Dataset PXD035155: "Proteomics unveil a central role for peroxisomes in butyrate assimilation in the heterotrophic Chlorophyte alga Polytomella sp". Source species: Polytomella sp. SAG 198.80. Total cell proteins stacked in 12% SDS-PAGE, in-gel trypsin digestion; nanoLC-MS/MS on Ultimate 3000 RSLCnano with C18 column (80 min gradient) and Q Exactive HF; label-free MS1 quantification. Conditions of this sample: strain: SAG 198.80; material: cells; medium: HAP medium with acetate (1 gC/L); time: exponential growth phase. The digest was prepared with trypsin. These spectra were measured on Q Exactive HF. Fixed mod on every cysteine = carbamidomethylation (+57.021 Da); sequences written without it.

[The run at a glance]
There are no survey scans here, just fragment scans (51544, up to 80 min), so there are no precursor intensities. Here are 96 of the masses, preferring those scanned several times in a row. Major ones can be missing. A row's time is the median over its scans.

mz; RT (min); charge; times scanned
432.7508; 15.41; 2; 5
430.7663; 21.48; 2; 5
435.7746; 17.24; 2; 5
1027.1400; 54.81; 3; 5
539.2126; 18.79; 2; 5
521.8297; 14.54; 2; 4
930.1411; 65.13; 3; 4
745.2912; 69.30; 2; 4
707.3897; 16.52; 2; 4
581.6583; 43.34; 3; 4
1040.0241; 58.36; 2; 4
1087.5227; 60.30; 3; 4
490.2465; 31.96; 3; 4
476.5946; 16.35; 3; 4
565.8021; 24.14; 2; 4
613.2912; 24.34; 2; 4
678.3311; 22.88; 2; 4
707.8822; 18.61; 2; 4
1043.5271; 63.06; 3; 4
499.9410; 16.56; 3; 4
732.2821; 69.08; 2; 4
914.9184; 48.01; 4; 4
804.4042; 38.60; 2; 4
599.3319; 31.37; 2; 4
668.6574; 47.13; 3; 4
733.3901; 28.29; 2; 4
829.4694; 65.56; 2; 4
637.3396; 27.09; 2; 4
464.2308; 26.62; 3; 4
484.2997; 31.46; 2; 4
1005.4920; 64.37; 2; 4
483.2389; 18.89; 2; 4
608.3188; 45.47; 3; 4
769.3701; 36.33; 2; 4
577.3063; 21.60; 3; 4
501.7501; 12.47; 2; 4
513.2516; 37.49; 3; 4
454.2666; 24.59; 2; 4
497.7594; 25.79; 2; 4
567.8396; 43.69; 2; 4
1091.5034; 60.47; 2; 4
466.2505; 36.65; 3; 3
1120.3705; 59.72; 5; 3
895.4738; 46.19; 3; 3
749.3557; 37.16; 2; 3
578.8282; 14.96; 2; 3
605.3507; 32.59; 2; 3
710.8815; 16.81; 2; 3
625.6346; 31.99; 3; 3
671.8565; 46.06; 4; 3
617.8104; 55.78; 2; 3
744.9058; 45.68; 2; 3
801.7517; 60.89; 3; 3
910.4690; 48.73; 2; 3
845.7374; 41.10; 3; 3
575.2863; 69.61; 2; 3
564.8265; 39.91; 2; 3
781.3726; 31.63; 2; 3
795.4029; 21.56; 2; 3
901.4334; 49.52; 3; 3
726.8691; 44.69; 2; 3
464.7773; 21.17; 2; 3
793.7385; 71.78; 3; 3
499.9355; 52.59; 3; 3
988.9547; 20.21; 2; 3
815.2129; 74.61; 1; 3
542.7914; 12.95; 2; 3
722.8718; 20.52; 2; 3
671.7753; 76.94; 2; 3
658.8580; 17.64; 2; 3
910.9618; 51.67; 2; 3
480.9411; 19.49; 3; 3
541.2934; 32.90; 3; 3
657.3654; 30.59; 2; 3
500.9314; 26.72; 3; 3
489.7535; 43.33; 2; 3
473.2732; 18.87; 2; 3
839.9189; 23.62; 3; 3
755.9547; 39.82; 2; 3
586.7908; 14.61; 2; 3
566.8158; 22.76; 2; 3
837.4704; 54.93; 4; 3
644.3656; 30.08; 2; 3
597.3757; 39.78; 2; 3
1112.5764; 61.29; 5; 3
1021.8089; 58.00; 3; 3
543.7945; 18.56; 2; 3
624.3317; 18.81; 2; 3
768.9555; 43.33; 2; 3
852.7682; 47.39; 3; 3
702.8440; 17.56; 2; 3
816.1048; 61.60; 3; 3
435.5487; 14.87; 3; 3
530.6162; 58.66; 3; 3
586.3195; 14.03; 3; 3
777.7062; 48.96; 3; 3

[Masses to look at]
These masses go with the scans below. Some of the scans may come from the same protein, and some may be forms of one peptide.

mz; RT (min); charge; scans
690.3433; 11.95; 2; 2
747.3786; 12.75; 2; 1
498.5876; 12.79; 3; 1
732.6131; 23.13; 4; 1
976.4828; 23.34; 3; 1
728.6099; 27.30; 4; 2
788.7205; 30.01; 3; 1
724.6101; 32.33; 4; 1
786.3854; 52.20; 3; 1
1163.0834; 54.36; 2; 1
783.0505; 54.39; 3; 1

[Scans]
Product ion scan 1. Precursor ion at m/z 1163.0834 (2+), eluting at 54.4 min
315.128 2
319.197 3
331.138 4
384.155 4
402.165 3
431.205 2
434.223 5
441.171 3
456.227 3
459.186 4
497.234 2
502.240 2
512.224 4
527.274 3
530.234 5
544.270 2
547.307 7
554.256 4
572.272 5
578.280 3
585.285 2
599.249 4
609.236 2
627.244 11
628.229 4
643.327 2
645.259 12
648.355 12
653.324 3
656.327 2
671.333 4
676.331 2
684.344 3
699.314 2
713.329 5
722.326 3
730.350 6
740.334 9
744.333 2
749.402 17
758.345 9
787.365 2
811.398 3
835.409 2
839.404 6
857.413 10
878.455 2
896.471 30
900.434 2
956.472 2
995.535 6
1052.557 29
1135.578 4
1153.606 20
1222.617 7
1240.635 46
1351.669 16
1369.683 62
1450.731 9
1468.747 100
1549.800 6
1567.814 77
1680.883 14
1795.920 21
Matched peaks:
- 315.128: int AGAD
- 319.197: y3+
- 331.138: b3+
- 434.223: y4+
- 502.240: a6+
- 512.224: b6-H2O+
- 530.234: b6+
- 547.307: y5+
- 627.244: b7-H2O+
- 645.259: b7+
- 648.355: y6+
- 676.331: y13-H2O++
- 730.350: a8+
- 740.334: b8-H2O+
- 749.402: y7+
- 758.345: b8+
- 839.404: b9-H2O+
- 857.413: b9+
- 878.455: y8-H2O+
- 896.471: y8+
- 956.472: b10+
- 995.535: y9+
- 1052.557: y10+
- 1153.606: y11+
- 1222.617: y12-H2O+
- 1240.635: y12+
- 1351.669: y13-H2O+
- 1369.683: y13+
- 1450.731: y14-H2O+
- 1468.747: y14+
- 1549.800: y15-H2O+
- 1567.814: y15+
- 1680.883: y16+
- 1795.920: y17+
Candidate sequences: {"WGSAGADIVVESTGVFTTLDTAK": "almost certain"}
Protein: Glyceraldehyde-3-phosphate dehydrogenase (PPAR00522_LOCUS9514, A0A7S0V1G1, Polytomella parva)

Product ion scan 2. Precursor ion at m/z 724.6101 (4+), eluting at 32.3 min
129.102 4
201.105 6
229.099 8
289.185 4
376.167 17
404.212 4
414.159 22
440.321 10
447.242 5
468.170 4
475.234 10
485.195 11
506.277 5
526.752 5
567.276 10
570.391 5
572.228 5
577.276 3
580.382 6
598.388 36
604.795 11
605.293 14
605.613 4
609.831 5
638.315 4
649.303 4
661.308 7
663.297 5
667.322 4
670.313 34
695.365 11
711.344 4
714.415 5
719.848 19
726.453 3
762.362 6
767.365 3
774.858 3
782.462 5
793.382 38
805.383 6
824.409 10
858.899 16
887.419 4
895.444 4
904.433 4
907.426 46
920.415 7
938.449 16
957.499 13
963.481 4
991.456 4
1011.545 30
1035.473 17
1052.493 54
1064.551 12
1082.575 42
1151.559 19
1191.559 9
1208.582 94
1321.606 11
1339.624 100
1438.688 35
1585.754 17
Matched peaks:
- 129.102: y1-H2O+
- 201.105: int PM-CO
- 229.099: int PM
- 289.185: y3+
- 376.167: int PMF
- 404.212: y4+
- 414.159: int PSND
- 440.321: b4+
- 475.234: int PMFV
- 485.195: int PSNDA
- 506.277: b10++
- 526.752: y9++
- 567.276: y5+
- 570.391: a6+
- 580.382: b6-H2O+
- 598.388: b6+
- 604.795: y11++
- 605.293: y16+++
- 661.308: y12-H2O++
- 663.297: int PMFVMG
- 670.313: y12++
- 695.365: y6+
- 711.344: y13-NH3++
- 719.848: y13++
- 793.382: y14++
- 824.409: y7+
- 858.899: y15++
- 907.426: y16++
- 938.449: y8+
- 991.456: y18-H2O++
- 1011.545: b10+
- 1035.473: y9-NH3+
- 1052.493: y9+
- 1082.575: b11+
- 1151.559: y10+
- 1191.559: y11-NH3+
- 1208.582: y11+
- 1321.606: y12-H2O+
- 1339.624: y12+
- 1438.688: y13+
- 1585.754: y14+
Candidate sequences: {"KVVISAPSNDAPMFVMGVNNEKYDAAK": "almost certain"}
Protein: Glyceraldehyde-3-phosphate dehydrogenase (PPAR00522_LOCUS9514, A0A7S0V1G1, Polytomella parva)

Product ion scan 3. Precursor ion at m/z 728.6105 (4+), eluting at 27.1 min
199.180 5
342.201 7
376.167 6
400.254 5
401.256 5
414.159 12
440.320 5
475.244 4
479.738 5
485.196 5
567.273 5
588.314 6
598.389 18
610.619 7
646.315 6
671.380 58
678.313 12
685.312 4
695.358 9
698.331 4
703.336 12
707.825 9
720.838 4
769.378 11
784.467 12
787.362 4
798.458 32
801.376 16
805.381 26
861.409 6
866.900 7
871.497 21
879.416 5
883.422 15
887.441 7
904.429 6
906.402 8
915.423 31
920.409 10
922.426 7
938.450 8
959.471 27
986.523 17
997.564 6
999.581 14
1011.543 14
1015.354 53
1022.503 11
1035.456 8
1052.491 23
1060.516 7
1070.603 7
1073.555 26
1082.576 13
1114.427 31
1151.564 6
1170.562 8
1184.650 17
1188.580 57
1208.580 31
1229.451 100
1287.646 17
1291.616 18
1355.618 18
Against scan 2, this peptide measures about 16.00 Da heavier. Shared peaks include that scan's b6+, b10+, b11+, y5+, y8+, y9+, y10+ and y11+. Moved by the same mass, divided by the ion's charge: that scan's y12+ to 1355.618, y12++ to 678.313, y14++ to 801.376, y15++ to 866.900, y16++ to 915.423.
Matched peaks:
- 376.167: int PMF
- 414.159: int PSND
- 440.320: b4+
- 485.196: int PSNDA
- 567.273: y5+
- 598.389: b6+
- 610.619: y16+++
- 646.315: y12-CH4SO++
- 678.313: y12++
- 769.378: y14-CH4SO++
- 801.376: y14++
- 866.900: y15++
- 883.422: y16-CH4SO++
- 915.423: y16++
- 938.450: y8+
- 1011.543: b10+
- 1052.491: y9+
- 1082.576: b11+
- 1151.564: y10+
- 1208.580: y11+
- 1291.616: y12-CH4SO+
- 1355.618: y12+
Candidate sequences: {"KVVISAPSNDAPMFVM[+15.9949]GVNNEKYDAAK": "highly likely"}
Protein: Glyceraldehyde-3-phosphate dehydrogenase (PPAR00522_LOCUS9514, A0A7S0V1G1, Polytomella parva)

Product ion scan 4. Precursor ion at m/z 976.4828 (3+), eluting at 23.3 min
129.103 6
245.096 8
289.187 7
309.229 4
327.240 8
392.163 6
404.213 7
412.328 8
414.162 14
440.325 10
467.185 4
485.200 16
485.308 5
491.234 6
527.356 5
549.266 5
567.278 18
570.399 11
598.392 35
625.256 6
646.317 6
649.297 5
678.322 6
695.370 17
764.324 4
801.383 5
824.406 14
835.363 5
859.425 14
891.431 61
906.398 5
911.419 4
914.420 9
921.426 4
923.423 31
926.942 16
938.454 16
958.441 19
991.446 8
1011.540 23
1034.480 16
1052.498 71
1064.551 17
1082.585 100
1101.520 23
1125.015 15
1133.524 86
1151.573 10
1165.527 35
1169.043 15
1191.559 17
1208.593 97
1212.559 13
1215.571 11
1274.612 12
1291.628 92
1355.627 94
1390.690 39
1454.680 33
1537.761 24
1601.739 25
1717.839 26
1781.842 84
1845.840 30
Relative to scan 3, this peptide measures about 16.01 Da heavier. Recurring here: scan 3's y5+, y8+, y9+, y10+, y11+, y12+, y12++ and y14++. Shifted by that mass, divided by the ion's charge: scan 3's y16++ to 923.423.
Matched peaks:
- 129.103: y1-H2O+
- 245.096: int PM[+15.9949]
- 289.187: y3+
- 309.229: b3-H2O+
- 327.240: b3+
- 392.163: int PM[+15.9949]F
- 404.213: y4+
- 412.328: a4+
- 414.162: int PSND
- 440.325: b4+
- 485.200: int PSNDA
- 491.234: int PM[+15.9949]FV
- 527.356: b5+
- 549.266: y5-H2O+
- 567.278: y5+
- 570.399: a6+
- 598.392: b6+
- 646.317: y12-CH4SO++
- 678.322: y12++
- 695.370: y6+
- 801.383: y14++
- 824.406: y7+
- 891.431: y16-CH4SO++
- 914.420: y16-H2O++
- 921.426: y8-NH3+
- 923.423: y16++
- 938.454: y8+
- 1011.540: b10+
- 1034.480: y9-H2O+
- 1052.498: y9+
- 1082.585: b11+
- 1133.524: y21-CH4SO++
- 1151.573: y10+
- 1165.527: y21++
- 1191.559: y11-NH3+
- 1208.593: y11+
- 1291.628: y12-CH4SO+
- 1355.627: y12+
- 1390.690: y13-CH4SO+
- 1454.680: y13+
- 1537.761: y14-CH4SO+
- 1601.739: y14+
- 1781.842: y16-CH4SO+
- 1845.840: y16+
Candidate sequences: {"KVVISAPSNDAPM[+15.9949]FVM[+15.9949]GVNNEKYDAAK": "almost certain"}
Protein: Glyceraldehyde-3-phosphate dehydrogenase (PPAR00522_LOCUS9514, A0A7S0V1G1, Polytomella parva)

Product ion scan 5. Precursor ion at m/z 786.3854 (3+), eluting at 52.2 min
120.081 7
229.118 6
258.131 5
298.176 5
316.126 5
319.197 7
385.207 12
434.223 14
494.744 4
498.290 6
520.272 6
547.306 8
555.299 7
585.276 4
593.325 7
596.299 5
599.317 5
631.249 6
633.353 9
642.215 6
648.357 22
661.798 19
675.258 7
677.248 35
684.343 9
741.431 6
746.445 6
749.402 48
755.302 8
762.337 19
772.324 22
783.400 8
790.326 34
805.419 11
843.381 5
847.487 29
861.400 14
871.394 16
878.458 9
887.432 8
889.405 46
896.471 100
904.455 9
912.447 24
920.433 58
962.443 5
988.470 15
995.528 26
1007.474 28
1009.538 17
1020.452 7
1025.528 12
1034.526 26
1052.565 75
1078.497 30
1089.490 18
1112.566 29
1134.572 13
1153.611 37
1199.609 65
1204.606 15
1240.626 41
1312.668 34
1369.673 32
Compared with scan 1, this peptide measures about 31.98 Da heavier. Shared peaks include that scan's y6+, y7+, y8+, y9+, y10+, y11+, y12+ and y13+. Moved by the same mass: that scan's b7+ to 677.248, b8+ to 790.326, b9+ to 889.405, b10+ to 988.470.
Matched peaks:
- 120.081: imm(F)
- 229.118: int DI
- 319.197: y3+
- 434.223: y4+
- 547.306: y5+
- 648.357: y6+
- 677.248: b7+
- 749.402: y7+
- 762.337: a8+
- 772.324: b8-H2O+
- 790.326: b8+
- 871.394: b9-H2O+
- 878.458: y8-H2O+
- 889.405: b9+
- 896.471: y8+
- 988.470: b10+
- 995.528: y9+
- 1052.565: y10+
- 1153.611: y11+
- 1240.626: y12+
- 1369.673: y13+
Candidate sequences: {"W[+31.9898]GSAGADIVVESTGVFTTLDTAK": "more likely than not"}
Protein: Glyceraldehyde-3-phosphate dehydrogenase (PPAR00522_LOCUS9514, A0A7S0V1G1, Polytomella parva), if the peptide is right

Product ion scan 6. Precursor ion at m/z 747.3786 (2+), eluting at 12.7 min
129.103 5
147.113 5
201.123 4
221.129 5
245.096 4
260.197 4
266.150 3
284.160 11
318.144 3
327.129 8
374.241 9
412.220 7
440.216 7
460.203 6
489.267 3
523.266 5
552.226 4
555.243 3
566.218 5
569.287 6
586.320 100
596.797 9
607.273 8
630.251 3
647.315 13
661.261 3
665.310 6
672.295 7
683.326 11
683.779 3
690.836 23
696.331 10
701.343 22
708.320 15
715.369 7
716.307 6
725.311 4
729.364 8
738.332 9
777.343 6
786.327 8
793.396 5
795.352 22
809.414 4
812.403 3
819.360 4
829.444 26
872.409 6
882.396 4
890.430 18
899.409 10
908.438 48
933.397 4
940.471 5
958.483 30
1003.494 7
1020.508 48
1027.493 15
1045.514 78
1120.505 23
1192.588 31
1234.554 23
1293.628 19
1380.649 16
Matched peaks:
- 129.103: y1-H2O+
- 147.113: y1+
- 201.123: b2+
- 260.197: y2+
- 284.160: b3-H2O+
- 327.129: int PN[+0.9840]N
- 374.241: y3+
- 440.216: int PN[+0.9840]NI
- 460.203: int SEKD
- 489.267: y4+
- 523.266: y9++
- 569.287: y5-NH3+
- 586.320: y5+
- 596.797: y10++
- 647.315: y11++
- 665.310: b6+
- 683.326: y6-H2O+
- 690.836: y12++
- 701.343: y6+
- 812.403: y7-NH3+
- 829.444: y7+
- 890.430: b8-H2O+
- 908.438: b8+
- 940.471: y8-H2O+
- 958.483: y8+
- 1027.493: y9-H2O+
- 1045.514: y9+
- 1120.505: b10+
- 1192.588: y10+
- 1234.554: b11+
- 1293.628: y11+
- 1380.649: y12+
Candidate sequences: {"ISTFSEKDPN[+0.9840]NIK": "highly likely"}
Protein: Glyceraldehyde-3-phosphate dehydrogenase (PPAR00522_LOCUS9514, A0A7S0V1G1, Polytomella parva)

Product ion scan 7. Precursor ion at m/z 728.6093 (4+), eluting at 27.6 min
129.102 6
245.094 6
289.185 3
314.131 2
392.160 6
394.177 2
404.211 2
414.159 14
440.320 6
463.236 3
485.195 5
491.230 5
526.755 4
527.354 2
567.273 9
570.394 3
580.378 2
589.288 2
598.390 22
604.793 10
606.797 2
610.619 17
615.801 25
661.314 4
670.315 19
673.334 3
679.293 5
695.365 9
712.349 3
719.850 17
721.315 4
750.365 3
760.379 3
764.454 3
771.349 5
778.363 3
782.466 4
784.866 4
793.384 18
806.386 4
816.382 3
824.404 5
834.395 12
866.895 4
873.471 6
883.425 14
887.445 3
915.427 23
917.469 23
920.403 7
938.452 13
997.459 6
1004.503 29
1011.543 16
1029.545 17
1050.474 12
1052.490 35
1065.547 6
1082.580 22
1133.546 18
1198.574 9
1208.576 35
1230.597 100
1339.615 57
Same precursor as scan 3. A modification may sit on another residue here, which would move the fragments between the two sites. Recurring here: that scan's b11+, y5+, y8+, y9+, y11+, y15++, y16++ and y16+++.
Matched peaks:
- 129.102: y1-H2O+
- 245.094: int PM[+15.9949]
- 289.185: y3+
- 392.160: int PM[+15.9949]F
- 394.177: int M[+15.9949]FV
- 404.211: y4+
- 414.159: int PSND
- 440.320: b4+
- 485.195: int PSNDA
- 491.230: int PM[+15.9949]FV
- 526.755: y9++
- 527.354: b5+
- 567.273: y5+
- 570.394: a6+
- 580.378: b6-H2O+
- 598.390: b6+
- 604.793: y11++
- 610.619: y16+++
- 661.314: y12-H2O++
- 670.315: y12++
- 679.293: int PM[+15.9949]FVMG
- 695.365: y6+
- 719.850: y13++
- 764.454: b8-H2O+
- 782.466: b8+
- 784.866: y14-NH3++
- 793.384: y14++
- 806.386: y7-H2O+
- 824.404: y7+
- 866.895: y15++
- 883.425: y16-CH4SO++
- 915.427: y16++
- 938.452: y8+
- 1011.543: b10+
- 1052.490: y9+
- 1065.547: b11-NH3+
- 1082.580: b11+
- 1133.546: y10-H2O+
- 1208.576: y11+
- 1339.615: y12+
Candidate sequences: {"KVVISAPSNDAPM[+15.9949]FVMGVNNEKYDAAK": "almost certain"}
Protein: Glyceraldehyde-3-phosphate dehydrogenase (PPAR00522_LOCUS9514, A0A7S0V1G1, Polytomella parva)

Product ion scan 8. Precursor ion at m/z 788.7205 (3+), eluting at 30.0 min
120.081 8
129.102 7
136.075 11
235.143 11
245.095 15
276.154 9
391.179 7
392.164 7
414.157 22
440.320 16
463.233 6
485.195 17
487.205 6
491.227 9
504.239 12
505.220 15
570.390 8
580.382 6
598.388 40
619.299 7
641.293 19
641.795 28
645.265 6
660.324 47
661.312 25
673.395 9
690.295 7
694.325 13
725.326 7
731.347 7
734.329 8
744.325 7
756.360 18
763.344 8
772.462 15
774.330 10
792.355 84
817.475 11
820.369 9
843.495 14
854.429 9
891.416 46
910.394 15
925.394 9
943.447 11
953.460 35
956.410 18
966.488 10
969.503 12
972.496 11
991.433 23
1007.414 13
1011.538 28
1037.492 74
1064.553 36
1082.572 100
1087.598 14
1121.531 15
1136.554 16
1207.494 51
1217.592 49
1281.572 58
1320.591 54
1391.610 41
Compared with scan 7, this peptide measures about 547.27 Da lighter. Recurring here: scan 7's b4+, b6+, b10+ and b11+. Moved by the same mass, divided by the ion's charge: scan 7's y8+ to 391.179 (y3+ here), y9+ to 505.220 (y4+ here), y11+ to 661.312 (y6+ here), y12+ to 792.355 (y7+ here), y16++ to 641.795 (y11++ here).
Matched peaks:
- 120.081: imm(F)
- 129.102: y1-H2O+
- 276.154: y2+
- 391.179: y3+
- 392.164: int PM[+15.9949]F
- 414.157: int PSND
- 440.320: b4+
- 485.195: int PSNDA
- 487.205: y4-H2O+
- 491.227: int PM[+15.9949]FV
- 505.220: y4+
- 570.390: a6+
- 580.382: b6-H2O+
- 598.388: b6+
- 641.795: y11++
- 661.312: y6+
- 774.330: y7-H2O+
- 792.355: y7+
- 891.416: y8+
- 910.394: y17-H2O++
- 1011.538: b10+
- 1064.553: b11-H2O+
- 1082.572: b11+
Candidate sequences: {"KVVISAPSNDAPM[+15.9949]FVMGVNN[+0.9840]EK": "more likely than not", "KVVISAPSNDAPM[+15.9949]FVMGVN[+0.9840]NEK": "less likely"}
The site of the modification is ambiguous.
Protein: Glyceraldehyde-3-phosphate dehydrogenase (PPAR00522_LOCUS9514, A0A7S0V1G1, Polytomella parva)

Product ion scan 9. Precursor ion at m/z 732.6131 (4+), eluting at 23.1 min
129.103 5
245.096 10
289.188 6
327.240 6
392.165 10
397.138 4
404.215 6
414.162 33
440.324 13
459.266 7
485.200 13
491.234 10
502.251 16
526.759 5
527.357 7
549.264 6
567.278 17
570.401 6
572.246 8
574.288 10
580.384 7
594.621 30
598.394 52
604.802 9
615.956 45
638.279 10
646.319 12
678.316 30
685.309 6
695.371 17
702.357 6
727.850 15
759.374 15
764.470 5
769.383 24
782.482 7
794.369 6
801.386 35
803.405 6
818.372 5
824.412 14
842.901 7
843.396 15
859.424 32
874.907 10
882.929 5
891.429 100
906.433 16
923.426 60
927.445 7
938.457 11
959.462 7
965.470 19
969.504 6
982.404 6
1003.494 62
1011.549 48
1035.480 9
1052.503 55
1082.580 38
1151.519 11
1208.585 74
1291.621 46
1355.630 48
The same neutral mass as scan 4, at another charge and at about the same time. The peaks in common include that scan's y7+, y8+, y9+, y11+, y12+, y12++, y14++ and y16++.
Matched peaks:
- 129.103: y1-H2O+
- 245.096: int PM[+15.9949]
- 289.188: y3+
- 327.240: b3+
- 392.165: int PM[+15.9949]F
- 404.215: y4+
- 414.162: int PSND
- 440.324: b4+
- 485.200: int PSNDA
- 491.234: int PM[+15.9949]FV
- 526.759: y9++
- 527.357: b5+
- 549.264: y5-H2O+
- 567.278: y5+
- 570.401: a6+
- 580.384: b6-H2O+
- 598.394: b6+
- 604.802: y11++
- 615.956: y16+++
- 646.319: y12-CH4SO++
- 678.316: y12++
- 695.371: y6+
- 727.850: y13++
- 764.470: b8-H2O+
- 769.383: y14-CH4SO++
- 782.482: b8+
- 801.386: y14++
- 824.412: y7+
- 842.901: y15-CH4SO++
- 843.396: y15-CH4SO++ iso1
- 874.907: y15++
- 891.429: y16-CH4SO++
- 923.426: y16++
- 938.457: y8+
- 1011.549: b10+
- 1035.480: y9-NH3+
- 1052.503: y9+
- 1082.580: b11+
- 1208.585: y11+
- 1355.630: y12+
Candidate sequences: {"KVVISAPSNDAPM[+15.9949]FVM[+15.9949]GVNNEKYDAAK": "almost certain"}
Protein: Glyceraldehyde-3-phosphate dehydrogenase (PPAR00522_LOCUS9514, A0A7S0V1G1, Polytomella parva)

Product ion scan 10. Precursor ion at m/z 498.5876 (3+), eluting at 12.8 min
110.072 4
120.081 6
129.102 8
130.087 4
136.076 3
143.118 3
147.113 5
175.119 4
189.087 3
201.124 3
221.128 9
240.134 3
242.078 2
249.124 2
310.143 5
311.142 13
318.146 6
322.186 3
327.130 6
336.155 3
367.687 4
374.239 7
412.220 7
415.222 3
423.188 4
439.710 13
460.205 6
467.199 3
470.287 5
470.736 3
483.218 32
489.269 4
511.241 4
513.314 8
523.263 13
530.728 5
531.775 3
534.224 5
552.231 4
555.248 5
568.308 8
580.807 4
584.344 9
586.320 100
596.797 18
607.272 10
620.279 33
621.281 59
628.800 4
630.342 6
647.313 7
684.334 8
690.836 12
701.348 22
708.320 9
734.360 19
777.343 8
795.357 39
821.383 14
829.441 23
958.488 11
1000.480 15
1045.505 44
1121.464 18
Same neutral mass as scan 6, at another charge and at about the same time. Recurring here: scan 6's y6+, y7+, y8+, y9+, y9++, y10++, y11++ and y12++.
Matched peaks:
- 120.081: imm(F)
- 129.102: y1-H2O+
- 130.087: y1-NH3+
- 147.113: y1+
- 201.124: b2+
- 318.146: int STF-H2O
- 327.130: int PN[+0.9840]N
- 336.155: int STF
- 374.239: y3+
- 415.222: y7++
- 423.188: int STFS
- 460.205: int SEKD
- 470.736: y8-H2O++
- 489.269: y4+
- 523.263: y9++
- 586.320: y5+
- 596.797: y10++
- 647.313: y11++
- 690.836: y12++
- 701.348: y6+
- 829.441: y7+
- 958.488: y8+
- 1045.505: y9+
Candidate sequences: {"ISTFSEKDPN[+0.9840]NIK": "highly likely"}
Protein: Glyceraldehyde-3-phosphate dehydrogenase (PPAR00522_LOCUS9514, A0A7S0V1G1, Polytomella parva)

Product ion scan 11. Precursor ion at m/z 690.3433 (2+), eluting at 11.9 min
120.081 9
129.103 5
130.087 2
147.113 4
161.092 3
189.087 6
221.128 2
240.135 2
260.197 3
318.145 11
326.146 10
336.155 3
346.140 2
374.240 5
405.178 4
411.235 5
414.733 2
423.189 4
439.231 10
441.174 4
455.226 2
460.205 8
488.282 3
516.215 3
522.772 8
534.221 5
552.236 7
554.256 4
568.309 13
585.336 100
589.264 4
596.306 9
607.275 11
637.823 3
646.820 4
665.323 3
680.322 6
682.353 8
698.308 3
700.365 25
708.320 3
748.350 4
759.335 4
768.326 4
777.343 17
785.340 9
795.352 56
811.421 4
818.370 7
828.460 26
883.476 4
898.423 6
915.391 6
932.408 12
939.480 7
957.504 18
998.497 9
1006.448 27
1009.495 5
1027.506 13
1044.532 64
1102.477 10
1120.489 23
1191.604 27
Compared with scan 6, this peptide measures about 114.07 Da lighter. Shared peaks include scan 6's y1+, y2+ and y3+. Moved by the same mass: scan 6's b10+ to 1006.448 (b9+ here), b11+ to 1120.489 (b10+ here).
Matched peaks:
- 120.081: imm(F)
- 129.103: y1-H2O+
- 130.087: y1-NH3+
- 147.113: y1+
- 161.092: a2+
- 189.087: b2+
- 260.197: y2+
- 318.145: b3-H2O+
- 326.146: int PNN
- 336.155: b3+
- 374.240: y3+
- 405.178: b4-H2O+
- 414.733: y7++
- 423.189: b4+
- 439.231: int PNNI
- 441.174: int DPNN
- 455.226: int KDPN
- 460.205: int SEKD
- 488.282: y4+
- 522.772: y9++
- 534.221: b5-H2O+
- 552.236: b5+
- 568.309: y5-NH3+
- 585.336: y5+
- 596.306: y10++
- 637.823: y11-H2O++
- 646.820: y11++
- 680.322: b6+
- 682.353: y6-H2O+
- 700.365: y6+
- 777.343: b7-H2O+
- 795.352: b7+
- 811.421: y7-NH3+
- 828.460: y7+
- 939.480: y8-H2O+
- 957.504: y8+
- 1006.448: b9+
- 1027.506: y9-NH3+
- 1044.532: y9+
- 1102.477: b10-H2O+
- 1120.489: b10+
- 1191.604: y10+
Candidate sequences: {"STFSEKDPNNIK": "almost certain"}
Protein: Glyceraldehyde-3-phosphate dehydrogenase (PPAR00522_LOCUS9514, A0A7S0V1G1, Polytomella parva)

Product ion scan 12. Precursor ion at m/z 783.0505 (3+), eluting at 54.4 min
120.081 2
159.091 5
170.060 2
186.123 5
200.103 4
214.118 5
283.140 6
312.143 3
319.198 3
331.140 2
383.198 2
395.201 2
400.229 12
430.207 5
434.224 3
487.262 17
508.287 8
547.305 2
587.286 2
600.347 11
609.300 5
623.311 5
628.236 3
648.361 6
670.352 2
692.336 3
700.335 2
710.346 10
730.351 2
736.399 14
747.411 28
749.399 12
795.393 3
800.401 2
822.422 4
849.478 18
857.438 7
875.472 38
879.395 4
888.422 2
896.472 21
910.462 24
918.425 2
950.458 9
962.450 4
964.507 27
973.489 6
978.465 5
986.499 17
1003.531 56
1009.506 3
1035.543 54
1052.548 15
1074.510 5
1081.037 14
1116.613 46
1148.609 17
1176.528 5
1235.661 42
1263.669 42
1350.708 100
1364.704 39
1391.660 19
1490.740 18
Relative to scan 1, the neutral mass is about 21.98 Da heavier. Recurring here: scan 1's b3+, y3+, y4+, y5+, y6+, y7+, y8+ and y10+. Shifted by that mass: scan 1's y13+ to 1391.660, y14+ to 1490.740.
Matched peaks:
- 120.081: imm(F)
- 159.091: imm(W)
- 200.103: int AGA
- 319.198: y3+
- 331.140: b3+
- 434.224: y4+
- 547.305: y5+
- 648.361: y6+
- 749.399: y7+
- 795.393: y15++
- 896.472: y8+
- 973.489: y19++
- 1035.543: y10-NH3+
- 1052.548: y10+
- 1081.037: y22++
- 1176.528: b12-H2O+
- 1391.660: y13+
- 1490.740: y14+
Candidate sequences: {"WGSAGADIVVESTGVFTTLDTAK with a sodium ion in place of a proton (+21.982 Da) (unlocalised)": "highly likely"}
Protein: Glyceraldehyde-3-phosphate dehydrogenase (PPAR00522_LOCUS9514, A0A7S0V1G1, Polytomella parva)

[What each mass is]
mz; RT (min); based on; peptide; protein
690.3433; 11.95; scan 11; STFSEKDPNNIK; Glyceraldehyde-3-phosphate dehydrogenase (A0A7S0V1G1)
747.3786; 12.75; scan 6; ISTFSEKDPN[+0.9840]NIK; Glyceraldehyde-3-phosphate dehydrogenase (A0A7S0V1G1)
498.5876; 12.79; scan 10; ISTFSEKDPN[+0.9840]NIK; Glyceraldehyde-3-phosphate dehydrogenase (A0A7S0V1G1)
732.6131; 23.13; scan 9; KVVISAPSNDAPM[+15.9949]FVM[+15.9949]GVNNEKYDAAK; Glyceraldehyde-3-phosphate dehydrogenase (A0A7S0V1G1)
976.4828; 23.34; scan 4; KVVISAPSNDAPM[+15.9949]FVM[+15.9949]GVNNEKYDAAK; Glyceraldehyde-3-phosphate dehydrogenase (A0A7S0V1G1)
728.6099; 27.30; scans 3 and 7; KVVISAPSNDAPM[+15.9949]FVMGVNNEKYDAAK; Glyceraldehyde-3-phosphate dehydrogenase (A0A7S0V1G1)
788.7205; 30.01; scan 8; KVVISAPSNDAPM[+15.9949]FVMGVNN[+0.9840]EK (site uncertain); Glyceraldehyde-3-phosphate dehydrogenase (A0A7S0V1G1)
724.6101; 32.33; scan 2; KVVISAPSNDAPMFVMGVNNEKYDAAK; Glyceraldehyde-3-phosphate dehydrogenase (A0A7S0V1G1)
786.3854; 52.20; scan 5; W[+31.9898]GSAGADIVVESTGVFTTLDTAK (uncertain); Glyceraldehyde-3-phosphate dehydrogenase (A0A7S0V1G1), if the peptide is right
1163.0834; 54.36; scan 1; WGSAGADIVVESTGVFTTLDTAK; Glyceraldehyde-3-phosphate dehydrogenase (A0A7S0V1G1)
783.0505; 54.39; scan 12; WGSAGADIVVESTGVFTTLDTAK with a sodium ion in place of a proton (+21.982 Da) (unlocalised); Glyceraldehyde-3-phosphate dehydrogenase (A0A7S0V1G1)

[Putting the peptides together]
- Scans 1, 2, 3, 4, 6, 7, 8, 9, 10, 11 and 12: 5 peptides of Glyceraldehyde-3-phosphate dehydrogenase (PPAR00522_LOCUS9514, A0A7S0V1G1, Polytomella parva). These scans cover residues 101-136 and 145-171 of its 366 residues. Scan 5 may belong here too.